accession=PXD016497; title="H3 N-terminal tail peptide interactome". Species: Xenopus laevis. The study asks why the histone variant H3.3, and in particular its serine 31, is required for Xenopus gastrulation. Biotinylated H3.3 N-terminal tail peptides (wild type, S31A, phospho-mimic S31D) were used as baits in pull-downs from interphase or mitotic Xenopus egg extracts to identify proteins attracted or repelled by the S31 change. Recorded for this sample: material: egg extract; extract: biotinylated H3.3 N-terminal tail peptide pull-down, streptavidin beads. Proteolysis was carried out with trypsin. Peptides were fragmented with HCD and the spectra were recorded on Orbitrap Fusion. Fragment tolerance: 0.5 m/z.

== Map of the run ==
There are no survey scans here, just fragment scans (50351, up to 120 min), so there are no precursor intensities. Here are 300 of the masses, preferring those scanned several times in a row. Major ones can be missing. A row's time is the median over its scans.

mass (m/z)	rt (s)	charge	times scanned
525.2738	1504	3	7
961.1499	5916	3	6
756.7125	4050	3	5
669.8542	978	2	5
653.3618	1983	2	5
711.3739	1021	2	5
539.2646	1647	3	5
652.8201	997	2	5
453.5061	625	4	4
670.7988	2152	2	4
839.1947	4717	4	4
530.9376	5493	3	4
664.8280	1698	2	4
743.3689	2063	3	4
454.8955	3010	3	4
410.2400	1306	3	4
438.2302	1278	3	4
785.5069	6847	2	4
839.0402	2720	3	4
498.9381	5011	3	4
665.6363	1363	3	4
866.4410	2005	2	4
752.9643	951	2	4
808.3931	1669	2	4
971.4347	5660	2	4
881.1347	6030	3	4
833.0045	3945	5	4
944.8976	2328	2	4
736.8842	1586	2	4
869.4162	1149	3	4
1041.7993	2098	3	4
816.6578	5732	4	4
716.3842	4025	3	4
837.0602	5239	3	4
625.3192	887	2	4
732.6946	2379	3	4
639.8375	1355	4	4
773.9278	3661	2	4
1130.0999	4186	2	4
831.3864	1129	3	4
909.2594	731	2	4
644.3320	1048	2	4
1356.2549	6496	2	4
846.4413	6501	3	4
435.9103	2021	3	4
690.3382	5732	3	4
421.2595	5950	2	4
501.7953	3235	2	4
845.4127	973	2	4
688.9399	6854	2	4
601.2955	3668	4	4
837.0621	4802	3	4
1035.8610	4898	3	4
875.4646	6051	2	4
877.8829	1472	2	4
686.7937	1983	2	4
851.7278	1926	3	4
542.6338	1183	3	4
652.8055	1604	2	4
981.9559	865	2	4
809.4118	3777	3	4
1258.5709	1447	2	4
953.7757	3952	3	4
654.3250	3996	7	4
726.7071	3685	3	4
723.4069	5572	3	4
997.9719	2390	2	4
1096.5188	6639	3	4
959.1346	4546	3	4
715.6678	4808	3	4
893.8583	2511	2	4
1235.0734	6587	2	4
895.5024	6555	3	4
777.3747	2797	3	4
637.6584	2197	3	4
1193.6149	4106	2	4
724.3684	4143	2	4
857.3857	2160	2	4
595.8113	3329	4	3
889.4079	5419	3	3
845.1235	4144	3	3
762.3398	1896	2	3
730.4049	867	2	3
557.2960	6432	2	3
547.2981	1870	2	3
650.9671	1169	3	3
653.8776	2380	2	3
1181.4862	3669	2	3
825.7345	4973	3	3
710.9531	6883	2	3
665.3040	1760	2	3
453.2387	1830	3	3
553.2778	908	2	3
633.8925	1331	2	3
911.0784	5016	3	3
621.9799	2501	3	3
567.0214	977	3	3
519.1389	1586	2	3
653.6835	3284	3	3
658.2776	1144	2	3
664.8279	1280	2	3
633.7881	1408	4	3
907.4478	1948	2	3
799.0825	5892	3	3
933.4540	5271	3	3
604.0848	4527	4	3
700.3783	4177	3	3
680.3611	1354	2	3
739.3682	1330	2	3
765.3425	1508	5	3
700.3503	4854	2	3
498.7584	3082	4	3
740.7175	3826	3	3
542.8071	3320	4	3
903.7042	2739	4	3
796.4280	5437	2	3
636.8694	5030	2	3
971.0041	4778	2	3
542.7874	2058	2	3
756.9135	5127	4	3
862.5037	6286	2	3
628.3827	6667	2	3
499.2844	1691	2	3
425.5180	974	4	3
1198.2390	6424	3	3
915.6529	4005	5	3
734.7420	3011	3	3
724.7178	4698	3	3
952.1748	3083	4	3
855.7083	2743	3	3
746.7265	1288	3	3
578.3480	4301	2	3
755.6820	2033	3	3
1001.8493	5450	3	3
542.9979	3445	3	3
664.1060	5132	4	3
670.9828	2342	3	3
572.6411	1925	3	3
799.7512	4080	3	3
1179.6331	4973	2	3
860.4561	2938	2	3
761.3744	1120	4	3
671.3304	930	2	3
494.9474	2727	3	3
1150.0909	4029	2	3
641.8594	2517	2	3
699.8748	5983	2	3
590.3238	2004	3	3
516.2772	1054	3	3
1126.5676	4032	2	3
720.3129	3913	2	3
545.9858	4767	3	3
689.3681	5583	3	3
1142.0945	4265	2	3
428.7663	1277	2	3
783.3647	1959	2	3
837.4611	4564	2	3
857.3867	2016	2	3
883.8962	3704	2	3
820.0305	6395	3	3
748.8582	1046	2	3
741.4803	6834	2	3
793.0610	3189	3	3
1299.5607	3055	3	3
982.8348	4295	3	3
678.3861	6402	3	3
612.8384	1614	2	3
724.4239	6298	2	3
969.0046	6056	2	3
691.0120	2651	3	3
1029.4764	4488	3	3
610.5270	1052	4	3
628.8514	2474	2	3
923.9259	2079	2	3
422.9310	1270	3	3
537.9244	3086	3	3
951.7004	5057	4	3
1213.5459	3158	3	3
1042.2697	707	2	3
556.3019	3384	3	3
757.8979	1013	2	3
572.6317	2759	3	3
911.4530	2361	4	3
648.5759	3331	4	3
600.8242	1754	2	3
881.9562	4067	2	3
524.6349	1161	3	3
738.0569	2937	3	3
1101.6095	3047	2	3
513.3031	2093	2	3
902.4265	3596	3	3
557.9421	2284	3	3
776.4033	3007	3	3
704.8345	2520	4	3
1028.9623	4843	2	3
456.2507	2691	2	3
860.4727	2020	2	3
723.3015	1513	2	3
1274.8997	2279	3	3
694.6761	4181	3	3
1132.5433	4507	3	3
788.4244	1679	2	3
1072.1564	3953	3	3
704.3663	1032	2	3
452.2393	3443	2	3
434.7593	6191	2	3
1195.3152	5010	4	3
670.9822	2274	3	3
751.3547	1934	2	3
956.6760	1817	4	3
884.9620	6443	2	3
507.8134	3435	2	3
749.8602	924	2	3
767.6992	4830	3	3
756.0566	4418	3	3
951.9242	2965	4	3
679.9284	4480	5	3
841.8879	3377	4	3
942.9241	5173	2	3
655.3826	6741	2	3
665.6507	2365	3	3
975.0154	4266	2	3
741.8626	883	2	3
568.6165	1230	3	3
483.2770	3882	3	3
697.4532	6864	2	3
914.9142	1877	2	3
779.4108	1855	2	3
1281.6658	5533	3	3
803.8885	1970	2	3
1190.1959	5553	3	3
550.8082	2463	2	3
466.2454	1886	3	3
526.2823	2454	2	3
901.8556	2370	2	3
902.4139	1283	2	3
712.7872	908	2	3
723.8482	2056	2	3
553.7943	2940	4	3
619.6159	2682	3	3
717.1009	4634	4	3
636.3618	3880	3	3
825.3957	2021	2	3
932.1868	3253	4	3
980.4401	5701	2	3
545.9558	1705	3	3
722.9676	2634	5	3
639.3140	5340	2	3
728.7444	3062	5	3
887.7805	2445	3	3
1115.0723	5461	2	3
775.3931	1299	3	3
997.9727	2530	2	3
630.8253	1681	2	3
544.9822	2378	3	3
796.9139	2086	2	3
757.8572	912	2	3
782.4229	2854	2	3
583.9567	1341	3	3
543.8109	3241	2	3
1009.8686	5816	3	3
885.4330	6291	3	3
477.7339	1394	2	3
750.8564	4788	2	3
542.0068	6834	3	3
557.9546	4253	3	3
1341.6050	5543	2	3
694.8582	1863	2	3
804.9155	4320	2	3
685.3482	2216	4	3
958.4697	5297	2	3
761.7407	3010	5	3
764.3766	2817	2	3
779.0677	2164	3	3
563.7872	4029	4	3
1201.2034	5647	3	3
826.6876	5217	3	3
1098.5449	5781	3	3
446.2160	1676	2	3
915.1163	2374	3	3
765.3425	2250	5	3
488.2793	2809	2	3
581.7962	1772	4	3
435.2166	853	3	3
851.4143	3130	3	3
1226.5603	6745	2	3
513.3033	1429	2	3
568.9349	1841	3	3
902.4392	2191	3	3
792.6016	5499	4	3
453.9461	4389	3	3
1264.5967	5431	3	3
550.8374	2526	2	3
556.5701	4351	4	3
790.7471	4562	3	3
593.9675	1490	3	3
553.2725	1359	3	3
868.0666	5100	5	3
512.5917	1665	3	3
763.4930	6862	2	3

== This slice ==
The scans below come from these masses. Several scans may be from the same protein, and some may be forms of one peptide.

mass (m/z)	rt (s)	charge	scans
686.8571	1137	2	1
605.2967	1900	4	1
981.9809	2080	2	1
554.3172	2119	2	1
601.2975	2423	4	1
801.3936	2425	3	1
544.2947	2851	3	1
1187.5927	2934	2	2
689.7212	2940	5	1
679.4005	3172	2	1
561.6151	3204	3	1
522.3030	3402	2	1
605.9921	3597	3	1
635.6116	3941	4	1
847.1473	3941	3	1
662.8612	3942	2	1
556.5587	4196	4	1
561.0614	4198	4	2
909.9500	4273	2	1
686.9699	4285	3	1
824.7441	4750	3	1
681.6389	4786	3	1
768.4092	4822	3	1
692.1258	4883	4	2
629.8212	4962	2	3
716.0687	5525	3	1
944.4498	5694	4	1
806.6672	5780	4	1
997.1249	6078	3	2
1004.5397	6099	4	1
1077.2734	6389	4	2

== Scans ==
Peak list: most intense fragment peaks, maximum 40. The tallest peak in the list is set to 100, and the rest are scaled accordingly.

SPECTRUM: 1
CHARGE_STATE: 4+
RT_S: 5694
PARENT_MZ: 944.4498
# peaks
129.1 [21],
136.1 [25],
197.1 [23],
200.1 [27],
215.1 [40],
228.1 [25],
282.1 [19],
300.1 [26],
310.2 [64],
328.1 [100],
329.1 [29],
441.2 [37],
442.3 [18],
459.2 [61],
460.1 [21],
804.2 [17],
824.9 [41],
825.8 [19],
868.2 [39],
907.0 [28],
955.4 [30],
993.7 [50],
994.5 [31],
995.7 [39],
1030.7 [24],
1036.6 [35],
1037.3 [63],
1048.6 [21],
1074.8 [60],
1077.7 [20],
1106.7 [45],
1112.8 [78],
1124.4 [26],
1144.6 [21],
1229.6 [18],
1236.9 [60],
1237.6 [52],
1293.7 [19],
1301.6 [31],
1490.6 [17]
Peptide candidates: {"(+42.01)-ATLLNLEDFDEPETRPDTSYYNTDKTMLPAGSK": "90%"}
Protein: ATP-dependent 6-phosphofructokinase (pfkm.S, Q6DD69)
Peak annotations:
129.1,y1-18
136.1,imm. Y
197.1,b2-18
215.1,b2
300.1,a3
310.2,b3-18
328.1,b3
441.2,b4
459.2,y5
460.1,y5 isotope
804.2,y8
824.9,y22^3+
868.2,y23^3+
955.4,y25^3+
993.7,y26^3+
1036.6,y27^3+
1236.9,y22^2+

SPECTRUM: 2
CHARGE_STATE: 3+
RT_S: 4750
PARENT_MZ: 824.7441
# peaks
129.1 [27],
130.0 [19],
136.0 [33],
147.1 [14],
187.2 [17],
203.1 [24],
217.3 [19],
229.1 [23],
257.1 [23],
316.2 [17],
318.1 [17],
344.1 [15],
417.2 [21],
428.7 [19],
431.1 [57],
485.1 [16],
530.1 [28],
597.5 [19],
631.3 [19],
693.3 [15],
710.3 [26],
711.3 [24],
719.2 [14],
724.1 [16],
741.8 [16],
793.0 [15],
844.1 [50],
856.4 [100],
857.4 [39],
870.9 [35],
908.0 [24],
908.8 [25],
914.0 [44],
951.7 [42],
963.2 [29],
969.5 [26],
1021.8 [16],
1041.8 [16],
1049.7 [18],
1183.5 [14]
Peptide candidates: {"SDLDVQQWDSDDVIPKEELLK": "99%"}
Protein: Glyoxylate reductase/hydroxypyruvate reductase (LOC398508, Q6NTT1)
Peak annotations:
129.1,y1-18
147.1,y1
187.2,y3^2+
203.1,b2
316.2,b3 or y5^2+
428.7,y7^2+
431.1,b4
530.1,b5
631.3,y5
693.3,y12^2+
844.1,y14^2+
856.4,y7
908.0,y15^2+
963.2,y16-18^2+
969.5,y8
1021.8,y17^2+
1183.5,y10

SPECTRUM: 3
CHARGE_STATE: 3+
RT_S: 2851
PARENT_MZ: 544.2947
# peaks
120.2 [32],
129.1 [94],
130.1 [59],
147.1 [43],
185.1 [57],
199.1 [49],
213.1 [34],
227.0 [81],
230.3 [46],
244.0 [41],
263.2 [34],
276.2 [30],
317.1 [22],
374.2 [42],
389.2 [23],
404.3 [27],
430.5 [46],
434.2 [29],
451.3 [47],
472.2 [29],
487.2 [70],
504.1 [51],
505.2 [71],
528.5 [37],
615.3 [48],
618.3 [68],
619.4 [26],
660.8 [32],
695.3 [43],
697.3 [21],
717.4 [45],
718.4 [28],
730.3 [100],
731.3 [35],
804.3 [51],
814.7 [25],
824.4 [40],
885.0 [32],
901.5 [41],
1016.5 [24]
Peptide candidates: {"PEFLQDPSVLTKEK": "99%"}
Protein: Lamina associated protein 2-beta isoform (tmpo.L, O73766)
Peak annotations:
129.1,y1-18
147.1,y1
199.1,a2
227.0,b2
276.2,y2
374.2,b3
404.3,y3
451.3,y8^2+
487.2,b4
505.2,y4
615.3,b5
618.3,y5
619.4,y5 isotope
717.4,y6
718.4,y6 isotope
730.3,b6
731.3,b6 isotope
804.3,y7
901.5,y8
1016.5,y9

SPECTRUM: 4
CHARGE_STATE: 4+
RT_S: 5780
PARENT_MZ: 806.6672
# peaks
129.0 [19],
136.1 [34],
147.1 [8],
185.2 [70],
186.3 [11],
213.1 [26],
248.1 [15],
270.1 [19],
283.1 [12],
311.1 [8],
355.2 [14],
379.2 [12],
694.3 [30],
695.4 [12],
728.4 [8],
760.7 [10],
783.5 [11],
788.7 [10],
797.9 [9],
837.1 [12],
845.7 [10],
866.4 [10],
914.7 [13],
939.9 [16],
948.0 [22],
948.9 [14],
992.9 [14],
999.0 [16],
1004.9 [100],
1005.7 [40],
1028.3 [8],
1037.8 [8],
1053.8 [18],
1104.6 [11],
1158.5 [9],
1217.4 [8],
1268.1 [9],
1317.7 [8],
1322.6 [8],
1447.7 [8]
Peptide candidates: {"LVGIVTSRDIDFLTEKDYSTYLSEVMTK": "90%"}
Protein: Inosine-5'-monophosphate dehydrogenase (impdh1.L, A0A8J1MIL3)
Peak annotations:
129.0,y1-18
136.1,imm. Y
147.1,y1
185.2,a2
213.1,b2
248.1,y2
270.1,b3
355.2,a4
379.2,y3
694.3,y6
695.4,y6 isotope
948.0,y24^3+
992.9,b26^3+
1004.9,y26^3+
1028.3,y17^2+
1037.8,y27^3+
1158.5,y10

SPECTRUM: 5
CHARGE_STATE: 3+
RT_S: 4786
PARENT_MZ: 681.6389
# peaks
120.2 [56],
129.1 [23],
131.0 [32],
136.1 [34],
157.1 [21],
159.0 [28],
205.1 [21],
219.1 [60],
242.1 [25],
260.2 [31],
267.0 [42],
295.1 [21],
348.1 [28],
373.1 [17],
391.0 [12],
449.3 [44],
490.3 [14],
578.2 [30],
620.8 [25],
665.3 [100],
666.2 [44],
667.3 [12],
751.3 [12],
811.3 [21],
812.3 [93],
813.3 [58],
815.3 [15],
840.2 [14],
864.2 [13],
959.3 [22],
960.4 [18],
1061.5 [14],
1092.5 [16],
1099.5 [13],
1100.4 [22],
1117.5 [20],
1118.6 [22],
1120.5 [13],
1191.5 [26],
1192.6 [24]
Peptide candidates: {"SATMVDSSFGTFFSETGSGK": "99%"}
Protein: Tubulin alpha chain (XELAEV_18017872mg, A0A974HTA2)
Peak annotations:
120.2,imm. F
129.1,y1-18
131.0,a2
159.0,b2
242.1,b3-18
260.2,b3
348.1,y4
373.1,b4-18
391.0,b4
449.3,y5
490.3,b5
578.2,y6
665.3,y7
666.2,y7 isotope
751.3,a8
812.3,y8
813.3,y8 isotope
959.3,y9
1099.5,y11-18
1100.4,y11-17
1117.5,y11

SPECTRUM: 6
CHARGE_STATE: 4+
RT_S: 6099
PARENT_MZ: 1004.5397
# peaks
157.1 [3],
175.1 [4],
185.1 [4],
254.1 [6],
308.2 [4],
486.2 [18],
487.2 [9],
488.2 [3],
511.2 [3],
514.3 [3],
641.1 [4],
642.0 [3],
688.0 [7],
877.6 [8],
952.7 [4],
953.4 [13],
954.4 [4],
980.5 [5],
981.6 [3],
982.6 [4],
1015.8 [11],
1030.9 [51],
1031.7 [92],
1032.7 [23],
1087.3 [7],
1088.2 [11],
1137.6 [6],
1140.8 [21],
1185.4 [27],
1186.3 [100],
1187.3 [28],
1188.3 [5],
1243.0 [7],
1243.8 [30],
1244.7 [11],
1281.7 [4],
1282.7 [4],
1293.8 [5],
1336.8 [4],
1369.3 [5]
Peptide candidates: no confident match

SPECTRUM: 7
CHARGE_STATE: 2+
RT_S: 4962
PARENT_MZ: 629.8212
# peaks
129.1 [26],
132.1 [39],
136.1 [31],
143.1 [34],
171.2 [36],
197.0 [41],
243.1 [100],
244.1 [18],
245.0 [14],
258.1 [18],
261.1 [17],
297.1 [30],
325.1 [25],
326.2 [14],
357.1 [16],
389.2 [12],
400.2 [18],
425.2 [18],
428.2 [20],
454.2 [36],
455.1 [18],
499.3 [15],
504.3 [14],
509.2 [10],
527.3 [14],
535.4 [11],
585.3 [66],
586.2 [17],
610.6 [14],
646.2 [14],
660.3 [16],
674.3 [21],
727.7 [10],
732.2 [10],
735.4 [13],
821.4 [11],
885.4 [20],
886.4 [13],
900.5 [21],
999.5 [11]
Peptide candidates: {"GLAGEVM(+15.99)PGGIEL": "99%"}
Protein: Glyoxylate reductase/hydroxypyruvate reductase (LOC398508, Q6NTT1)
Peak annotations:
132.1,y1
143.1,a2
171.2,b2
261.1,y2
400.2,a5
428.2,b5
499.3,a6
509.2,b6-18
527.3,b6
585.3,y6
586.2,y6 isotope
674.3,b7
885.4,b10
886.4,b10 isotope

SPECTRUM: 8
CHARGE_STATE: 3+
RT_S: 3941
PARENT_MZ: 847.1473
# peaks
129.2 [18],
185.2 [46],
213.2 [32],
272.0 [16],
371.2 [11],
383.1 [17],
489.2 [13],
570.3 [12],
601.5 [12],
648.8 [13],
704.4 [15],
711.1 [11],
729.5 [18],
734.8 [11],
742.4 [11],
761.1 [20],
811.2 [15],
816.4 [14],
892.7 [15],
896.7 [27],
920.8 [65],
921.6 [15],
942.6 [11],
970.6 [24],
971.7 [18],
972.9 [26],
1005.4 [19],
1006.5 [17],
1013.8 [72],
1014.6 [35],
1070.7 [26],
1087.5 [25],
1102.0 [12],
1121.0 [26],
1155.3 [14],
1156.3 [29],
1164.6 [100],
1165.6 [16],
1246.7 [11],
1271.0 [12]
Peptide candidates: {"VISTLSVGFDHLALDEIKQRGIK": "90%"}
Protein: Glyoxylate reductase/hydroxypyruvate reductase (LOC398508, Q6NTT1)
Peak annotations:
129.2,y1-18
185.2,a2
213.2,b2
383.1,b4-18
601.5,y5 or b6
729.5,y6
761.1,y13^2+ or b21^3+
920.8,y16^2+
1013.8,y18^2+
1121.0,y20^2+
1155.3,y21-18^2+
1164.6,y21^2+
1271.0,y11

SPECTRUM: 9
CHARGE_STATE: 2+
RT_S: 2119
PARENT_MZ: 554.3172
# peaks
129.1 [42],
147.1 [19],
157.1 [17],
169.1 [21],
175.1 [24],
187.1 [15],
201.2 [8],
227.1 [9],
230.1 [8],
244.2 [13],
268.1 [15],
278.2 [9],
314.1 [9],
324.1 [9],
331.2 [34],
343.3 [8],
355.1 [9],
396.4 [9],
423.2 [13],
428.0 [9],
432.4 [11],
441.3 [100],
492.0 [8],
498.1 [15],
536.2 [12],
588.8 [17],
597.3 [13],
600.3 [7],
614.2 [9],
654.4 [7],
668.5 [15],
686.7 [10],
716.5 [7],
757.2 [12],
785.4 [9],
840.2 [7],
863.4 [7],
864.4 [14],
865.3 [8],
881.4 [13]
Peptide candidates: {"(+42.01)-ALPVAPADRR": "95%"}
Protein: Eukaryotic translation initiation factor 4E type 3-B (eif4e3-b, Q6NU27)
Peak annotations:
175.1,y1
227.1,b2
324.1,b3
331.2,y2
343.3,y6^2+
423.2,b4
441.3,y8^2+
597.3,y5-17
614.2,y5
863.4,y8-18
881.4,y8

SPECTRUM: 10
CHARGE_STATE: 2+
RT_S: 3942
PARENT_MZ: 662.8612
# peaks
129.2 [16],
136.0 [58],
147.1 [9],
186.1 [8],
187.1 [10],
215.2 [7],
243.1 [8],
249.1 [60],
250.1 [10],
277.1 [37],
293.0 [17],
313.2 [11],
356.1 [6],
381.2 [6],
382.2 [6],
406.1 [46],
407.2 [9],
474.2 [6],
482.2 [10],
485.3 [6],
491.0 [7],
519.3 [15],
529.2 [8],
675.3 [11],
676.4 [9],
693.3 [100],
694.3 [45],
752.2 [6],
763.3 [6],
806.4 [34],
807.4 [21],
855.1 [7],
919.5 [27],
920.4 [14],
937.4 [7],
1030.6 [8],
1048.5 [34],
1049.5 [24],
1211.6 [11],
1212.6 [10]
Peptide candidates: {"IYELLPNTSFK": "99%"}
Protein: Eukaryotic translation initiation factor 4E type 3-B (eif4e3-b, Q6NU27) (or a close relative)
Peak annotations:
129.2,y1-18
136.0,imm. Y
147.1,y1
249.1,a2
277.1,b2
381.2,y3
406.1,b3
407.2,b3 isotope
482.2,y4
519.3,b4
675.3,y6-18
693.3,y6
694.3,y6 isotope
806.4,y7
807.4,y7 isotope
919.5,y8
920.4,y8 isotope
1030.6,y9-18
1048.5,y9
1049.5,y9 isotope
1211.6,y10
1212.6,y10 isotope

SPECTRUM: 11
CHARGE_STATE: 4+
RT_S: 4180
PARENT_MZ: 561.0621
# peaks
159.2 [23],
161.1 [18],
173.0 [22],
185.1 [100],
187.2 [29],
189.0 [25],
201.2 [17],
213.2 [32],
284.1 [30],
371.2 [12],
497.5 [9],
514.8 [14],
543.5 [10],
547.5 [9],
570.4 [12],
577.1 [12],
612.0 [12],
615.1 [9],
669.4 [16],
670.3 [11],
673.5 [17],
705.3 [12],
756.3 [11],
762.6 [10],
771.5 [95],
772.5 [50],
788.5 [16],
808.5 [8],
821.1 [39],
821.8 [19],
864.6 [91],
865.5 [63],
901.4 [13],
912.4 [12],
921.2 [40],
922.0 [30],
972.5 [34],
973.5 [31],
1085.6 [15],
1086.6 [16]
Relative to scan 8, the neutral mass is about 298.20 Da lighter. Shared peaks include that scan's b2. Moved by the same mass, divided by the ion's charge: scan 8's y11 to 972.5 (y8 here), y16^2+ to 771.5 (y13^2+ here), y18^2+ to 864.6 (y15^2+ here).
Peptide candidates: {"VISTLSVGFDHLALDEIKQR": "99%"}
Protein: Glyoxylate reductase/hydroxypyruvate reductase (LOC398508, Q6NTT1)
Peak annotations:
185.1,a2
201.2,b4^2+
213.2,b2
514.8,y13^3+
543.5,y9^2+
612.0,y10^2+
669.4,y11^2+
673.5,y5
762.6,y13-18^2+
771.5,y13^2+
788.5,y6
821.1,y14^2+
864.6,y15^2+
901.4,y7
921.2,y16^2+
972.5,y8
1085.6,y9

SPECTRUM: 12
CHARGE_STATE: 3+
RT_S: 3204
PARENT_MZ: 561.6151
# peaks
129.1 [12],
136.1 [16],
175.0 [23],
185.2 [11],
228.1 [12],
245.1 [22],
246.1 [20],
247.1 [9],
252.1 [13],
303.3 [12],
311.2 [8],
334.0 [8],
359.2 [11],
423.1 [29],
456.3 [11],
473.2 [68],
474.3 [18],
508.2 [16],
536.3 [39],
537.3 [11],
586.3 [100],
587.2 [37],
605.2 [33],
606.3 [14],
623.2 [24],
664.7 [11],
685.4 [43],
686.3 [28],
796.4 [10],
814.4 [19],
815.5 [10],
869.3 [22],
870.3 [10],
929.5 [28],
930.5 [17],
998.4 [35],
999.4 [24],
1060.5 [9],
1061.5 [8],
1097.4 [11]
Peptide candidates: {"HNGNISMDEVINIAR": "99%"}
Protein: a variant or close relative of Large ribosomal subunit protein uL11 (rpl12.L, A0A8J0TIB3)
Peak annotations:
175.0,y1
228.1,y2-18
246.1,y2
252.1,b2
359.2,y3
423.1,b4
456.3,y4-17 or y8-18^2+
473.2,y4
474.3,y4 isotope
536.3,b5
537.3,b5 isotope
586.3,y5
587.2,y5 isotope
605.2,b6-18
606.3,b6-18 isotope
623.2,b6
685.4,y6
796.4,y7-18
814.4,y7
815.5,y7 isotope
869.3,b8
870.3,b8 isotope
929.5,y8
930.5,y8 isotope
998.4,b9
999.4,b9 isotope
1060.5,y9
1097.4,b10

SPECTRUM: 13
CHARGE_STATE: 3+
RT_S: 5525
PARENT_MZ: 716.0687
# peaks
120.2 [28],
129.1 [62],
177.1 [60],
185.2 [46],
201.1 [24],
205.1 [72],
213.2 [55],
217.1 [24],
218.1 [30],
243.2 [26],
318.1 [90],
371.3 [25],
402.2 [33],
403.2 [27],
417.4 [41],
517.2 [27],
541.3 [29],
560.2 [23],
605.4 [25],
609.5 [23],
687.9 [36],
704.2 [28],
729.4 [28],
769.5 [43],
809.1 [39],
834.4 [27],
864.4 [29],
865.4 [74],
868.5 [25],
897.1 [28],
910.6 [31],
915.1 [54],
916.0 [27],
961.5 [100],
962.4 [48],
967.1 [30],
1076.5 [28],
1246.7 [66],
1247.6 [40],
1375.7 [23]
Peptide candidates: {"GFIVLNQKGIDPFSLDALAK": "50%", "GFIVINQKGIDPFSLDALAK": "50%"}
Protein: T-complex protein 1 subunit zeta (cct6a.L, A0A1L8HG76)
Peak annotations for the leading candidate:
120.2,imm. F
129.1,y1-18
177.1,a2
201.1,y2-17
205.1,b2
218.1,y2
318.1,b3
402.2,y4
517.2,y5
687.9,y13^2+
809.1,y15^2+
864.4,y8
865.4,y16^2+
915.1,y17^2+
961.5,y9
962.4,y9 isotope
1076.5,y10
1246.7,y12
1247.6,y12 isotope

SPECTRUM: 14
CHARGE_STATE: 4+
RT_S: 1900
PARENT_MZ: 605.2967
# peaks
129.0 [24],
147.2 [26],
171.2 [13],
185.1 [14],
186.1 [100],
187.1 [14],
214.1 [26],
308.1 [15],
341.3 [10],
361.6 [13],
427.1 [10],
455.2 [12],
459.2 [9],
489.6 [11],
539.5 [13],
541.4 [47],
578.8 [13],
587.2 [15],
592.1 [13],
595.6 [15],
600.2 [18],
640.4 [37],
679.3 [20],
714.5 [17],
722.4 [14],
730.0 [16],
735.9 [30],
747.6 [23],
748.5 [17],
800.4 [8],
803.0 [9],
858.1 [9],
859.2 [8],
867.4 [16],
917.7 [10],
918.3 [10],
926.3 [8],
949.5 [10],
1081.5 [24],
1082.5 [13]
Peptide candidates: {"NVLGHM(+15.99)QQGGTPTPFDRNFGTK": "90%"}
Protein: ATP-dependent 6-phosphofructokinase (pfkm.S, Q6DD69)
Peak annotations:
129.0,y1-18
147.2,y1
186.1,a2
214.1,b2
541.4,y9^2+
640.4,y11^2+
679.3,y18^3+
722.4,y6
735.9,y20^3+
803.0,y15-18^2+
949.5,y17^2+
1081.5,y9
1082.5,y9 isotope

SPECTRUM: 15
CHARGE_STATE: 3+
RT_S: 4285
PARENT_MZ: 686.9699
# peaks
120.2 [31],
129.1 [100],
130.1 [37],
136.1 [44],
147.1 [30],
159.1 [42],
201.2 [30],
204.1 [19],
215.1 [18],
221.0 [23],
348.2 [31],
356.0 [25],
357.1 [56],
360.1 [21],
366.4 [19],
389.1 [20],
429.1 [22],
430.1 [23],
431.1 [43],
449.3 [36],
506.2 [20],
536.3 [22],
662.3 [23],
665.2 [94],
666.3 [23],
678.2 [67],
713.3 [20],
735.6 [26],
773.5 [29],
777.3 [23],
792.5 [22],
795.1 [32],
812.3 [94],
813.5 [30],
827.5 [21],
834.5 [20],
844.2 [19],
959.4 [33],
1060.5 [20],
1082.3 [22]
Compared with scan 5, the neutral mass is about 15.99 Da heavier. Shared peaks include that scan's b2, y4, y5, y7, y8 and y9. Moved by the same mass: that scan's b5 to 506.2.
Peptide candidates: {"SATM(+15.99)VDSSFGTFFSETGSGK": "99%"}
Protein: Tubulin alpha chain (XELAEV_18017872mg, A0A974HTA2)
Peak annotations:
120.2,imm. F
129.1,y1-18
147.1,y1
159.1,b2
204.1,y2
348.2,y4
389.1,b4-18
449.3,y5
506.2,b5
665.2,y7
666.3,y7 isotope
777.3,y15^2+ or b8-18
795.1,b8
812.3,y8
959.4,y9
1060.5,y10

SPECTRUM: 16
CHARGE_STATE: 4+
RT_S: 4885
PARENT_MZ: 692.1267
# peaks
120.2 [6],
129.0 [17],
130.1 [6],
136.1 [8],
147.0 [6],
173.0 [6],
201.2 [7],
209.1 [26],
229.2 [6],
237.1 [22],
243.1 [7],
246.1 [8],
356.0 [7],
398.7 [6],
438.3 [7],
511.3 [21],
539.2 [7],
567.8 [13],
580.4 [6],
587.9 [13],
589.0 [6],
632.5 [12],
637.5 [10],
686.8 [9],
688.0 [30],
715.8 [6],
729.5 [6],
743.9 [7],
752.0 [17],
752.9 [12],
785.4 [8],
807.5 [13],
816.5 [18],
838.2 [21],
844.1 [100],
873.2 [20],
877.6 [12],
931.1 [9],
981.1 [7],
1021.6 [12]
Peptide candidates: {"HVPRAVFVDLEQTVIGEIRNGPYR": "90%"}
Protein: Tubulin alpha chain (XELAEV_18017872mg, A0A974HTA2)
Peak annotations:
120.2,imm. F
136.1,imm. Y
209.1,a2
237.1,b2
246.1,b4^2+
438.3,y7^2+
511.3,b9^2+
567.8,b10^2+
587.9,y10^2+
632.5,b11^2+ or a6
637.5,y11^2+
752.0,y13^2+
807.5,b7
816.5,y14^2+
844.1,y22^3+ or b15-18^2+
1021.6,b9

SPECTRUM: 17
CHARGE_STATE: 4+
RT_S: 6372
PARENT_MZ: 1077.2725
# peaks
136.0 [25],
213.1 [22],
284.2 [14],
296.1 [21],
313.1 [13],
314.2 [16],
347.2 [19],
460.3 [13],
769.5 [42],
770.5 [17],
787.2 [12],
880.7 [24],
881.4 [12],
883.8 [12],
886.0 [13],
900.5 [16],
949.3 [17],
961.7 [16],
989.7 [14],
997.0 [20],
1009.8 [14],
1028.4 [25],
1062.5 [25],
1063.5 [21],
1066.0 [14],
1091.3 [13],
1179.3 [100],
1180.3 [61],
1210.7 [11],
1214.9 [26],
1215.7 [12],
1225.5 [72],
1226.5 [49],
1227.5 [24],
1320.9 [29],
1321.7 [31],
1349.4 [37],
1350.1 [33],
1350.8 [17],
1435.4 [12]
Peptide candidates: {"KSDLFQDDLYPDTAGPDAPIEAEDWFDGKNADPVLISLK": "85%"}
Protein: Coronin (coro1c.S, Q9PWG8)
Peak annotations:
136.0,imm. Y
296.1,b5^2+
313.1,b3-18
314.2,b3-17
347.2,y3
460.3,y4
769.5,y7
770.5,y7 isotope
880.7,y24^3+
949.3,b8
1062.5,b9
1063.5,b9 isotope
1179.3,y21^2+
1214.9,y22^2+
1225.5,b10
1226.5,b10 isotope
1320.9,y24^2+ or b36^3+
1349.4,y25^2+
1350.1,b37^3+
1435.4,y27^2+

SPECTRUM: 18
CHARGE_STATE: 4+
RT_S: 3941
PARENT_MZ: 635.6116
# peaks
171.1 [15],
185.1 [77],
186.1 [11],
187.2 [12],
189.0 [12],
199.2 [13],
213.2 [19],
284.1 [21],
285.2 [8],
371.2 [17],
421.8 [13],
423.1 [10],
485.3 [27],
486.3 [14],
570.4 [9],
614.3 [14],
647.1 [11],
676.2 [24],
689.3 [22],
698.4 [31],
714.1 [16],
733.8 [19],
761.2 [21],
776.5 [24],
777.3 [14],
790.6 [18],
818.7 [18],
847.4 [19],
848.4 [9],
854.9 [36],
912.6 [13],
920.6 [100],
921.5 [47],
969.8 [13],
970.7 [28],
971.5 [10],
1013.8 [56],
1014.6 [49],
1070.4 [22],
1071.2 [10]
Same neutral mass as scan 8, at another charge and at about the same time. Shared peaks include scan 8's b2, y16^2+ and y18^2+.
Peptide candidates: {"VISTLSVGFDHLALDEIKQRGIK": "90%"}
Protein: Glyoxylate reductase/hydroxypyruvate reductase (LOC398508, Q6NTT1)
Peak annotations:
185.1,a2
213.2,b2
421.8,y7^2+
614.3,y16^3+
647.1,y17^3+ or b18^3+
676.2,y18^3+
714.1,y19^3+
761.2,y13^2+
818.7,y14^2+
920.6,y16^2+
1013.8,y18^2+
1070.4,y19^2+

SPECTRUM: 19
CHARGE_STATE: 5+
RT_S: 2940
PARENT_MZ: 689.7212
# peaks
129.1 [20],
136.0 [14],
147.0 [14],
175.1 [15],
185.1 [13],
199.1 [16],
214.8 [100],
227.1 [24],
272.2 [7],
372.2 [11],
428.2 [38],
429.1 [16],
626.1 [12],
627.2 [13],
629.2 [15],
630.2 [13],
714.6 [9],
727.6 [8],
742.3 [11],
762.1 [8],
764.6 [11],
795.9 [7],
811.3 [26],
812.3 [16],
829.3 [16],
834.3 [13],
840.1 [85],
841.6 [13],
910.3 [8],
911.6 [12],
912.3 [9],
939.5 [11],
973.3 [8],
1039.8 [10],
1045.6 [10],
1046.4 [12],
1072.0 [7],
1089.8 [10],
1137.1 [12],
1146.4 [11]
Peptide candidates: {"AYHEQLSVPEITNACFEYSNQM(+15.99)VKCDPRR": "90%"}
Protein: Tubulin alpha chain (XELAEV_18017872mg, A0A974HTA2)
Peak annotations:
136.0,imm. Y
175.1,y1
214.8,y3^2+
272.2,y4^2+
372.2,b3
428.2,y3
629.2,b5
742.3,b6
764.6,y19^3+
811.3,b7-18
812.3,b7-18 isotope
829.3,b7
840.1,y21^3+
910.3,b8-18
939.5,y24^3+
1089.8,y18^2+
1137.1,y19-18^2+
1146.4,y19^2+

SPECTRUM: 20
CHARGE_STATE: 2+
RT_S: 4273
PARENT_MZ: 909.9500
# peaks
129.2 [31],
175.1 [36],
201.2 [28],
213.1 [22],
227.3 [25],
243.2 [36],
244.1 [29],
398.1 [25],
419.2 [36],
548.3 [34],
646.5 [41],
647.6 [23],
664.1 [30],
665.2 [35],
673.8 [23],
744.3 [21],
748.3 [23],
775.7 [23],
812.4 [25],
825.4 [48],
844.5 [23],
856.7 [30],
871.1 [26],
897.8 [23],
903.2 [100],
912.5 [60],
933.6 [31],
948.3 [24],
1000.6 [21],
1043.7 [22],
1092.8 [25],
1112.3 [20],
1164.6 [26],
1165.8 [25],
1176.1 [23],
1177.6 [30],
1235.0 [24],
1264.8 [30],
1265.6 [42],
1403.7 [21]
Peptide candidates: unknown

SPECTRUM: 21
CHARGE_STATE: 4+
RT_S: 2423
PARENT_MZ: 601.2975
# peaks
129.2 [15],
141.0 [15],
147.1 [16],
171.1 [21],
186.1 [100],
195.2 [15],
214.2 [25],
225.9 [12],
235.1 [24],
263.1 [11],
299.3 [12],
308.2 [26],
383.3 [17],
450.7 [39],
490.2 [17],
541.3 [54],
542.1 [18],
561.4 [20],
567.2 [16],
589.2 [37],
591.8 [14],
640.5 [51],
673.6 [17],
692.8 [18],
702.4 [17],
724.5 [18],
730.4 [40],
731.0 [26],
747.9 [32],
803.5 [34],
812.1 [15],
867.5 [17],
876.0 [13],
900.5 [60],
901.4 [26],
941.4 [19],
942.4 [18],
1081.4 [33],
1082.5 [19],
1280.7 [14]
Compared with scan 14, the neutral mass is about 16.00 Da lighter. Shared peaks include that scan's b2, y1, y9, y9^2+ and y11^2+. Shifted by that mass, divided by the ion's charge: that scan's y17^2+ to 941.4, y20^3+ to 730.4.
Peptide candidates: {"NVLGHMQQGGTPTPFDRNFGTK": "99%"}
Protein: ATP-dependent 6-phosphofructokinase (pfkm.S, Q6DD69)
Peak annotations:
129.2,y1-18
147.1,y1
186.1,a2
214.2,b2
299.3,a3
541.3,y9^2+
591.8,y10^2+
640.5,y11^2+
692.8,y19^3+
730.4,y20^3+
747.9,y14^2+
812.1,y15^2+
876.0,y16^2+
941.4,y17^2+
1081.4,y9
1082.5,y9 isotope

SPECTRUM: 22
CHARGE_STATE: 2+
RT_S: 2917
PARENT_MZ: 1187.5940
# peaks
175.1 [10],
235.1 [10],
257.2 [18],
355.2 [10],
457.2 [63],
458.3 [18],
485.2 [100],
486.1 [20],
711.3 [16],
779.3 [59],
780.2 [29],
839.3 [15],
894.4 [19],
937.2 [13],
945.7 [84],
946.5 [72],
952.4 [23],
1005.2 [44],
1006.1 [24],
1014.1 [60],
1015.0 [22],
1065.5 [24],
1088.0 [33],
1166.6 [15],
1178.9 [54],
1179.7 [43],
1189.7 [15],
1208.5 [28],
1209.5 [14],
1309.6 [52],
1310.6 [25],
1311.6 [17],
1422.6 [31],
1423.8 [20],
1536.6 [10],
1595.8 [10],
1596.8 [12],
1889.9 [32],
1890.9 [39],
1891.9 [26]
Peptide candidates: {"SLFHPEQLITGKEDAANNYAR": "99%"}
Protein: Tubulin alpha chain (XELAEV_18017872mg, A0A974HTA2)
Peak annotations:
175.1,y1
457.2,a4
485.2,b4
486.1,b4 isotope
711.3,b6
779.3,y7
780.2,y7 isotope
839.3,b7
894.4,y8
945.7,y17^2+
952.4,b8
1005.2,y18-18^2+
1014.1,y18^2+
1065.5,b9
1088.0,y19^2+
1166.6,b10
1178.9,precursor-18^2+
1208.5,y11
1209.5,y11 isotope
1309.6,y12
1310.6,y12 isotope
1422.6,y13
1423.8,y13 isotope
1595.8,b14
1596.8,b14 isotope
1889.9,y17
1890.9,y17 isotope

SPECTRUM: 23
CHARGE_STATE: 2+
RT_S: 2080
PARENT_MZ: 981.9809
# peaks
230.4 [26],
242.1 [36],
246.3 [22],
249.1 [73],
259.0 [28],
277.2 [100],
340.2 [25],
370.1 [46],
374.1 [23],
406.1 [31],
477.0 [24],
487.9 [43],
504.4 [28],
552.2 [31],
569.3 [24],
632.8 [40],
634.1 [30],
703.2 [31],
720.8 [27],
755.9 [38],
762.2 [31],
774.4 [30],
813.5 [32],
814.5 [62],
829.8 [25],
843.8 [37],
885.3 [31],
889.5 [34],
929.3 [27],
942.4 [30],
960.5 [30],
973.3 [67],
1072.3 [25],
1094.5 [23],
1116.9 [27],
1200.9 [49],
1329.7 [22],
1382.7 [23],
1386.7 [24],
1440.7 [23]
Peptide candidates: {"FEEVEEEEQPTEIKVK": "99%"}
Protein: Nucleolar protein 58 (nop58.L, Q0P3Q8)
Peak annotations:
246.3,y2
249.1,a2
259.0,b2-18
277.2,b2
374.1,y3
406.1,b3
477.0,a4
634.1,b5
720.8,y12-18^2+
814.5,y7
843.8,y14^2+
942.4,y8
973.3,precursor-18^2+
1200.9,y10
1329.7,y11
1440.7,y12-18

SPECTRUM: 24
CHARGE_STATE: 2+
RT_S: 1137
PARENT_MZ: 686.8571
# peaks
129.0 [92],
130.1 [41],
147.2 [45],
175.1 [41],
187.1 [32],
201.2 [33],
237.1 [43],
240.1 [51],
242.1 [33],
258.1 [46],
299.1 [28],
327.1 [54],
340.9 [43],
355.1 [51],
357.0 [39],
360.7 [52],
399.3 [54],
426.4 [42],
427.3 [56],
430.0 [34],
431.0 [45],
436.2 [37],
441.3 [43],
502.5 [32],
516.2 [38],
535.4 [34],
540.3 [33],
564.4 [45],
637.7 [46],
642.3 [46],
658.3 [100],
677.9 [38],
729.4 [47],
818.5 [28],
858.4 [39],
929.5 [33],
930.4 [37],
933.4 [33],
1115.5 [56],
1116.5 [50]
Peptide candidates: {"ASVGEAEAGLNVQK": "90%"}
Protein: non-specific serine/threonine protein kinase (wnk1.L, A0A8J1MJG0)
Peak annotations:
129.0,y1-18
147.2,y1
240.1,b3-18
258.1,b3
658.3,y6
677.9,precursor-18^2+
729.4,y7
858.4,y8
929.5,y9
1115.5,y11

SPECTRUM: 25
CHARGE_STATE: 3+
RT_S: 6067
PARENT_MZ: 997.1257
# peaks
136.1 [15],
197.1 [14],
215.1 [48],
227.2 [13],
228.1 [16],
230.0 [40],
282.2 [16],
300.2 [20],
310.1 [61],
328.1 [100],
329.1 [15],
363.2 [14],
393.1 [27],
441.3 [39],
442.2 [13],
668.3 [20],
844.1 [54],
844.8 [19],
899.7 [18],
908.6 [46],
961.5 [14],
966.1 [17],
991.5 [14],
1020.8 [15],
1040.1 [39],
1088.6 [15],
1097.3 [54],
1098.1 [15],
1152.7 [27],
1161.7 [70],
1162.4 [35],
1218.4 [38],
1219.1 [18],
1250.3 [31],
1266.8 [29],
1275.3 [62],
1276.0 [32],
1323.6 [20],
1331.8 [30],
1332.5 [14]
Against scan 1, the neutral mass is about 785.41 Da lighter. Recurring here: that scan's b2, b3 and b4. Shifted by that mass, divided by the ion's charge: that scan's y22^2+ to 844.1 (y14^2+ here).
Peptide candidates: {"(+42.01)-ATLLNLEDFDEPETRPDTSYYNTDK": "90%"}
Protein: ATP-dependent 6-phosphofructokinase (pfkm.S, Q6DD69)
Peak annotations:
136.1,imm. Y
197.1,b2-18
215.1,b2
300.2,a3
310.1,b3-18
328.1,b3
363.2,y3
441.3,b4
442.2,b4 isotope
668.3,b6
844.1,y14^2+
908.6,y15^2+
966.1,y16^2+
1097.3,y18^2+
1152.7,y19-18^2+
1161.7,y19^2+
1218.4,y20^2+
1275.3,y21^2+
1331.8,y22^2+

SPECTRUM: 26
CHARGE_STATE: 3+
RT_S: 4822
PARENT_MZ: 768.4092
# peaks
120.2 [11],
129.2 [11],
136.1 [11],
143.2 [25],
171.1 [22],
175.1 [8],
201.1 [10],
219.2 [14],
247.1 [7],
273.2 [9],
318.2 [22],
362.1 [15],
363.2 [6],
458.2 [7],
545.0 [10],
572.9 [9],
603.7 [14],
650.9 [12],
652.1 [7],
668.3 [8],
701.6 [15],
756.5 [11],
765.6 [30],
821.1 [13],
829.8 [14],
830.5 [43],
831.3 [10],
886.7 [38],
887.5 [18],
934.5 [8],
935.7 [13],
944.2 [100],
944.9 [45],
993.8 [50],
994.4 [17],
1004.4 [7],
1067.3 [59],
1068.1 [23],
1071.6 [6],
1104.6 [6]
Peptide candidates: {"AVFVDLEQTVIGEIRTGHYR": "99%"}
Protein: a variant or close relative of Tubulin alpha chain (XELAEV_18017872mg, A0A974HTA2)
Peak annotations:
120.2,imm. F
136.1,imm. Y
143.2,a2
171.1,b2
175.1,y1
318.2,b3
458.2,y3-17
545.0,y9^2+
650.9,y11^2+
701.6,y12^2+ or b13^2+
756.5,y13-18^2+ or b7-18
765.6,y13^2+
821.1,y14-18^2+
829.8,y14^2+
886.7,y15^2+ or b16^2+
944.2,y16^2+
993.8,y17^2+
1067.3,y18^2+
1071.6,y9-17

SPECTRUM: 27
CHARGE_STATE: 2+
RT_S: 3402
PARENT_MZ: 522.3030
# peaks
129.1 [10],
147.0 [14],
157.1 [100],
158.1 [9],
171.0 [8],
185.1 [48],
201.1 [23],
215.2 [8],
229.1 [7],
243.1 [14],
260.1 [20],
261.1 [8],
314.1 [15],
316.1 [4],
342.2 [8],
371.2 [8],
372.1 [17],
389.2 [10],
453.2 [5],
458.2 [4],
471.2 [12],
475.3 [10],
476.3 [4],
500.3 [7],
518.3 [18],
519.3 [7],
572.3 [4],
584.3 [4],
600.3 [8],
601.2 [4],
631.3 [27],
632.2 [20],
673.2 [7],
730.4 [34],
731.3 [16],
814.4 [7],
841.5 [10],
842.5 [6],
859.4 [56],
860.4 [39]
Peptide candidates: {"ALEVLEEIK": "99%"}
Protein: T-complex protein 1 subunit zeta (cct6a.L, A0A1L8HG76)
Peak annotations:
129.1,y1-18
147.0,y1
157.1,a2
185.1,b2
243.1,y2-17
260.1,y2
314.1,b3
316.1,y5^2+
371.2,y3-18
372.1,y3-17
389.2,y3
500.3,y4-18
518.3,y4
519.3,y4 isotope
631.3,y5
730.4,y6
731.3,y6 isotope
841.5,y7-18
842.5,y7-18 isotope
859.4,y7
860.4,y7 isotope

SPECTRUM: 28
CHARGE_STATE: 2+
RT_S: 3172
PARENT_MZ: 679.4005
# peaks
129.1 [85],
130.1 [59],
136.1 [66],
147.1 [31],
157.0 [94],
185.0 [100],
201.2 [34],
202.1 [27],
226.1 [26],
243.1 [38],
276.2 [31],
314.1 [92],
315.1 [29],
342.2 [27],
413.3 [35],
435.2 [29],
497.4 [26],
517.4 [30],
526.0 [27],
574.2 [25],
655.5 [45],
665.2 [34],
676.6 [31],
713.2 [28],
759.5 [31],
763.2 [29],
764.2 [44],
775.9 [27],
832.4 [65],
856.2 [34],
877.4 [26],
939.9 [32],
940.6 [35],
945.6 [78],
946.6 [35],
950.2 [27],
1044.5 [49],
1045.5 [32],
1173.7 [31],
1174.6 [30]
Relative to scan 27, the neutral mass is about 314.19 Da heavier. Recurring here: that scan's b2, b3 and y1. Shifted by that mass: that scan's y2 to 574.2 (y5 here), y4 to 832.4 (y7 here), y5 to 945.6 (y8 here), y6 to 1044.5 (y9 here), y7 to 1173.7 (y10 here).
Peptide candidates: {"ALEVLEEIKVSK": "99%"}
Protein: T-complex protein 1 subunit zeta (cct6a.L, A0A1L8HG76)
Peak annotations:
129.1,y1-18
147.1,y1
157.0,a2
185.0,b2
314.1,b3
413.3,b4
526.0,b5
574.2,y5
655.5,b6
832.4,y7
945.6,y8
946.6,y8 isotope
1044.5,y9
1045.5,y9 isotope
1173.7,y10

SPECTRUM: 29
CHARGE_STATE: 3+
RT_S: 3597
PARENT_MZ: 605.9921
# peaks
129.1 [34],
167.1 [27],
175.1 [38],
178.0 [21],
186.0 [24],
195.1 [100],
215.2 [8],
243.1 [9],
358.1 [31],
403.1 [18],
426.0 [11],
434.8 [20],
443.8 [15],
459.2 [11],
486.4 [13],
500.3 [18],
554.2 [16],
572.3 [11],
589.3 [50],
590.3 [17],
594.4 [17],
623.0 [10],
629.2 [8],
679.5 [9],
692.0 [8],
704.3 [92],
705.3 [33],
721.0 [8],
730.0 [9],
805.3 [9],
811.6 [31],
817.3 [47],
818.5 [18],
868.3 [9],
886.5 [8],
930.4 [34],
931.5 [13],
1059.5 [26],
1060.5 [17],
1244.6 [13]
Peptide candidates: {"GHYTIGKELIDSVLDR": "99%"}
Protein: Tubulin alpha chain (XELAEV_18017872mg, A0A974HTA2)
Peak annotations:
167.1,a2
175.1,y1
178.0,b2-17
195.1,b2
358.1,b3
403.1,y3
434.8,b8-18^2+
443.8,b8^2+
459.2,b4
500.3,b9^2+
554.2,b5-18
572.3,b5 or y5-17
589.3,y5
590.3,y5 isotope
594.4,y10^2+
623.0,y11^2+
629.2,b6
679.5,y12^2+
704.3,y6
705.3,y6 isotope
721.0,y13-18^2+
730.0,y13^2+
811.6,y14^2+
817.3,y7
818.5,y7 isotope
868.3,b8-18
886.5,b8
930.4,y8
931.5,y8 isotope
1059.5,y9
1060.5,y9 isotope
1244.6,y11

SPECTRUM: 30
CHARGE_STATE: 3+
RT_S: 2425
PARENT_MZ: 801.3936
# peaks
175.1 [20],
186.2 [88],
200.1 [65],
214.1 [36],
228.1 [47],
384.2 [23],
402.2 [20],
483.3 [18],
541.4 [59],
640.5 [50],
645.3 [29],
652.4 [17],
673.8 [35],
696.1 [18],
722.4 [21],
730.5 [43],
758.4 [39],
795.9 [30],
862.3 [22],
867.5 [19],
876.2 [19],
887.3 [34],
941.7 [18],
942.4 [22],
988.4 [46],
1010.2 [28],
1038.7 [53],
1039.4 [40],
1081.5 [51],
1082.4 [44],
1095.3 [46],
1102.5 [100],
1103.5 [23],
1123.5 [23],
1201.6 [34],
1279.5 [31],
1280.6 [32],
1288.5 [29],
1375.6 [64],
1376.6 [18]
The same neutral mass as scan 21, at another charge and at about the same time. The peaks in common include scan 21's b2, y9, y9^2+, y11^2+, y16^2+, y17^2+ and y20^3+.
Peptide candidates: {"NVLGHMQQGGTPTPFDRNFGTK": "90%"}
Protein: ATP-dependent 6-phosphofructokinase (pfkm.S, Q6DD69)
Peak annotations:
186.2,a2
214.1,b2
384.2,b4
483.3,b9^2+
541.4,y9^2+
640.5,y11^2+
652.4,b6
673.8,y18^3+
722.4,y6
730.5,y20^3+
876.2,y16^2+
941.7,y17^2+
1010.2,y18^2+
1038.7,y19^2+
1081.5,y9
1082.4,y9 isotope
1095.3,y20^2+
1123.5,b11
1279.5,y11

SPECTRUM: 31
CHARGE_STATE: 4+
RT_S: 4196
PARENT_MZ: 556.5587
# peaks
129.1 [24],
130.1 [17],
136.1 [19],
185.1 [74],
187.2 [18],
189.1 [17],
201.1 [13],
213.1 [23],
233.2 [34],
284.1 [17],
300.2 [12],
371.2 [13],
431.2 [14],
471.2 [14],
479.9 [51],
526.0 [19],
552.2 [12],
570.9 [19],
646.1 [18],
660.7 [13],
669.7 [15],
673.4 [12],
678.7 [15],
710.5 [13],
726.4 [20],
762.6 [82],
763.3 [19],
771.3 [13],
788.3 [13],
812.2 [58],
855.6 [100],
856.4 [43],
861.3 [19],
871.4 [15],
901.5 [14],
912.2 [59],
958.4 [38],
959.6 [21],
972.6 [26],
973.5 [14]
Against scan 11, the neutral mass is about 18.01 Da lighter. Recurring here: scan 11's b2, y5, y6, y7 and y8. Moved by the same mass, divided by the ion's charge: scan 11's y11^2+ to 660.7, y13^2+ to 762.6, y14^2+ to 812.2, y15^2+ to 855.6, y16^2+ to 912.2.
Peptide candidates: {"VISTLSVGFD(-18.01)HLALDEIKQR": "75%", "VISTLS(-18.01)VGFDHLALDEIKQR": "10%"}
Protein: Glyoxylate reductase/hydroxypyruvate reductase (LOC398508, Q6NTT1), if the peptide is right
Peak annotations for the leading candidate:
185.1,a2
213.1,b2
300.2,b3
431.2,y3
552.2,precursor-18^4+
570.9,y15^3+
660.7,y11^2+
673.4,y5
762.6,y13^2+
771.3,y6-17
788.3,y6
812.2,y14^2+
855.6,y15^2+
901.5,y7
912.2,y16^2+
972.6,y8
973.5,y8 isotope

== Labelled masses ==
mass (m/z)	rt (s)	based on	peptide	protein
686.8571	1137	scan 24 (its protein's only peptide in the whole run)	ASVGEAEAGLNVQK	wnk1.L (rests on one peptide)
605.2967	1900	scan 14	NVLGHM(+15.99)QQGGTPTPFDRNFGTK	pfkm.S
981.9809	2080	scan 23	FEEVEEEEQPTEIKVK	nop58.L
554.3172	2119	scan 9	(+42.01)-ALPVAPADRR	eif4e3-b
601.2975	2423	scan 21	NVLGHMQQGGTPTPFDRNFGTK	pfkm.S
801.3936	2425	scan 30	NVLGHMQQGGTPTPFDRNFGTK	pfkm.S
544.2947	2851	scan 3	PEFLQDPSVLTKEK	tmpo.L
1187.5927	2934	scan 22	SLFHPEQLITGKEDAANNYAR	Tubulin alpha chain (A0A974HTA2)
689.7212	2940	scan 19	AYHEQLSVPEITNACFEYSNQM(+15.99)VKCDPRR	Tubulin alpha chain (A0A974HTA2)
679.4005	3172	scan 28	ALEVLEEIKVSK	cct6a.L
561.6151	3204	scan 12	HNGNISMDEVINIAR	a variant or close relative of rpl12.L
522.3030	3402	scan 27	ALEVLEEIK	cct6a.L
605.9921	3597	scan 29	GHYTIGKELIDSVLDR	Tubulin alpha chain (A0A974HTA2)
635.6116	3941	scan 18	VISTLSVGFDHLALDEIKQRGIK	Glyoxylate reductase/hydroxypyruvate reductase (Q6NTT1)
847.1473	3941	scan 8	VISTLSVGFDHLALDEIKQRGIK	Glyoxylate reductase/hydroxypyruvate reductase (Q6NTT1)
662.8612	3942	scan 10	IYELLPNTSFK	eif4e3-b (or a close relative)
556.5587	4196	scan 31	VISTLSVGFD(-18.01)HLALDEIKQR (uncertain)	Glyoxylate reductase/hydroxypyruvate reductase (Q6NTT1), if the peptide is right
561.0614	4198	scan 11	VISTLSVGFDHLALDEIKQR	Glyoxylate reductase/hydroxypyruvate reductase (Q6NTT1)
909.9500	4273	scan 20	no label	-
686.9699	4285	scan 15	SATM(+15.99)VDSSFGTFFSETGSGK	Tubulin alpha chain (A0A974HTA2)
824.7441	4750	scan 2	SDLDVQQWDSDDVIPKEELLK	Glyoxylate reductase/hydroxypyruvate reductase (Q6NTT1)
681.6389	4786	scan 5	SATMVDSSFGTFFSETGSGK	Tubulin alpha chain (A0A974HTA2)
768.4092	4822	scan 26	AVFVDLEQTVIGEIRTGHYR	a variant or close relative of Tubulin alpha chain (A0A974HTA2)
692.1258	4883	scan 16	HVPRAVFVDLEQTVIGEIRNGPYR	Tubulin alpha chain (A0A974HTA2)
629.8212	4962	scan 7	GLAGEVM(+15.99)PGGIEL	Glyoxylate reductase/hydroxypyruvate reductase (Q6NTT1)
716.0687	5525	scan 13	GFIVLNQKGIDPFSLDALAK (I or L uncertain)	cct6a.L
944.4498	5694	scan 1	(+42.01)-ATLLNLEDFDEPETRPDTSYYNTDKTMLPAGSK	pfkm.S
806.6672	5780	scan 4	LVGIVTSRDIDFLTEKDYSTYLSEVMTK	impdh1.L
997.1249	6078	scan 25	(+42.01)-ATLLNLEDFDEPETRPDTSYYNTDK	pfkm.S
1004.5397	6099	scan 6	no label	-
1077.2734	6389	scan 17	KSDLFQDDLYPDTAGPDAPIEAEDWFDGKNADPVLISLK	coro1c.S

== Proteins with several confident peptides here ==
- Scans 1, 14, 21, 25 and 30: 3 peptides of ATP-dependent 6-phosphofructokinase (pfkm.S, Q6DD69). These scans cover residues 2-34 and 685-706 of its 808 residues.
- Scans 2, 7, 8, 11 and 18: 4 peptides of Glyoxylate reductase/hydroxypyruvate reductase (LOC398508, Q6NTT1). These scans cover residues 42-62, 92-114 and 331-343 of its 343 residues. Scan 31 may belong here too.
- Scans 5, 15, 16, 19, 22, 26 and 29: 6 peptides of Tubulin alpha chain (XELAEV_18017872mg, A0A974HTA2) or of its close relatives.
- Scans 9 and 10: 2 peptides of Eukaryotic translation initiation factor 4E type 3-B (eif4e3-b, Q6NU27). These scans cover residues 2-11 and 188-198 of its 218 residues. 1 of the peptides could also come from a close relative.
- Scans 13, 27 and 28: 3 peptides of T-complex protein 1 subunit zeta (cct6a.L, A0A1L8HG76). These scans cover residues 130-141 and 288-307 of its 531 residues.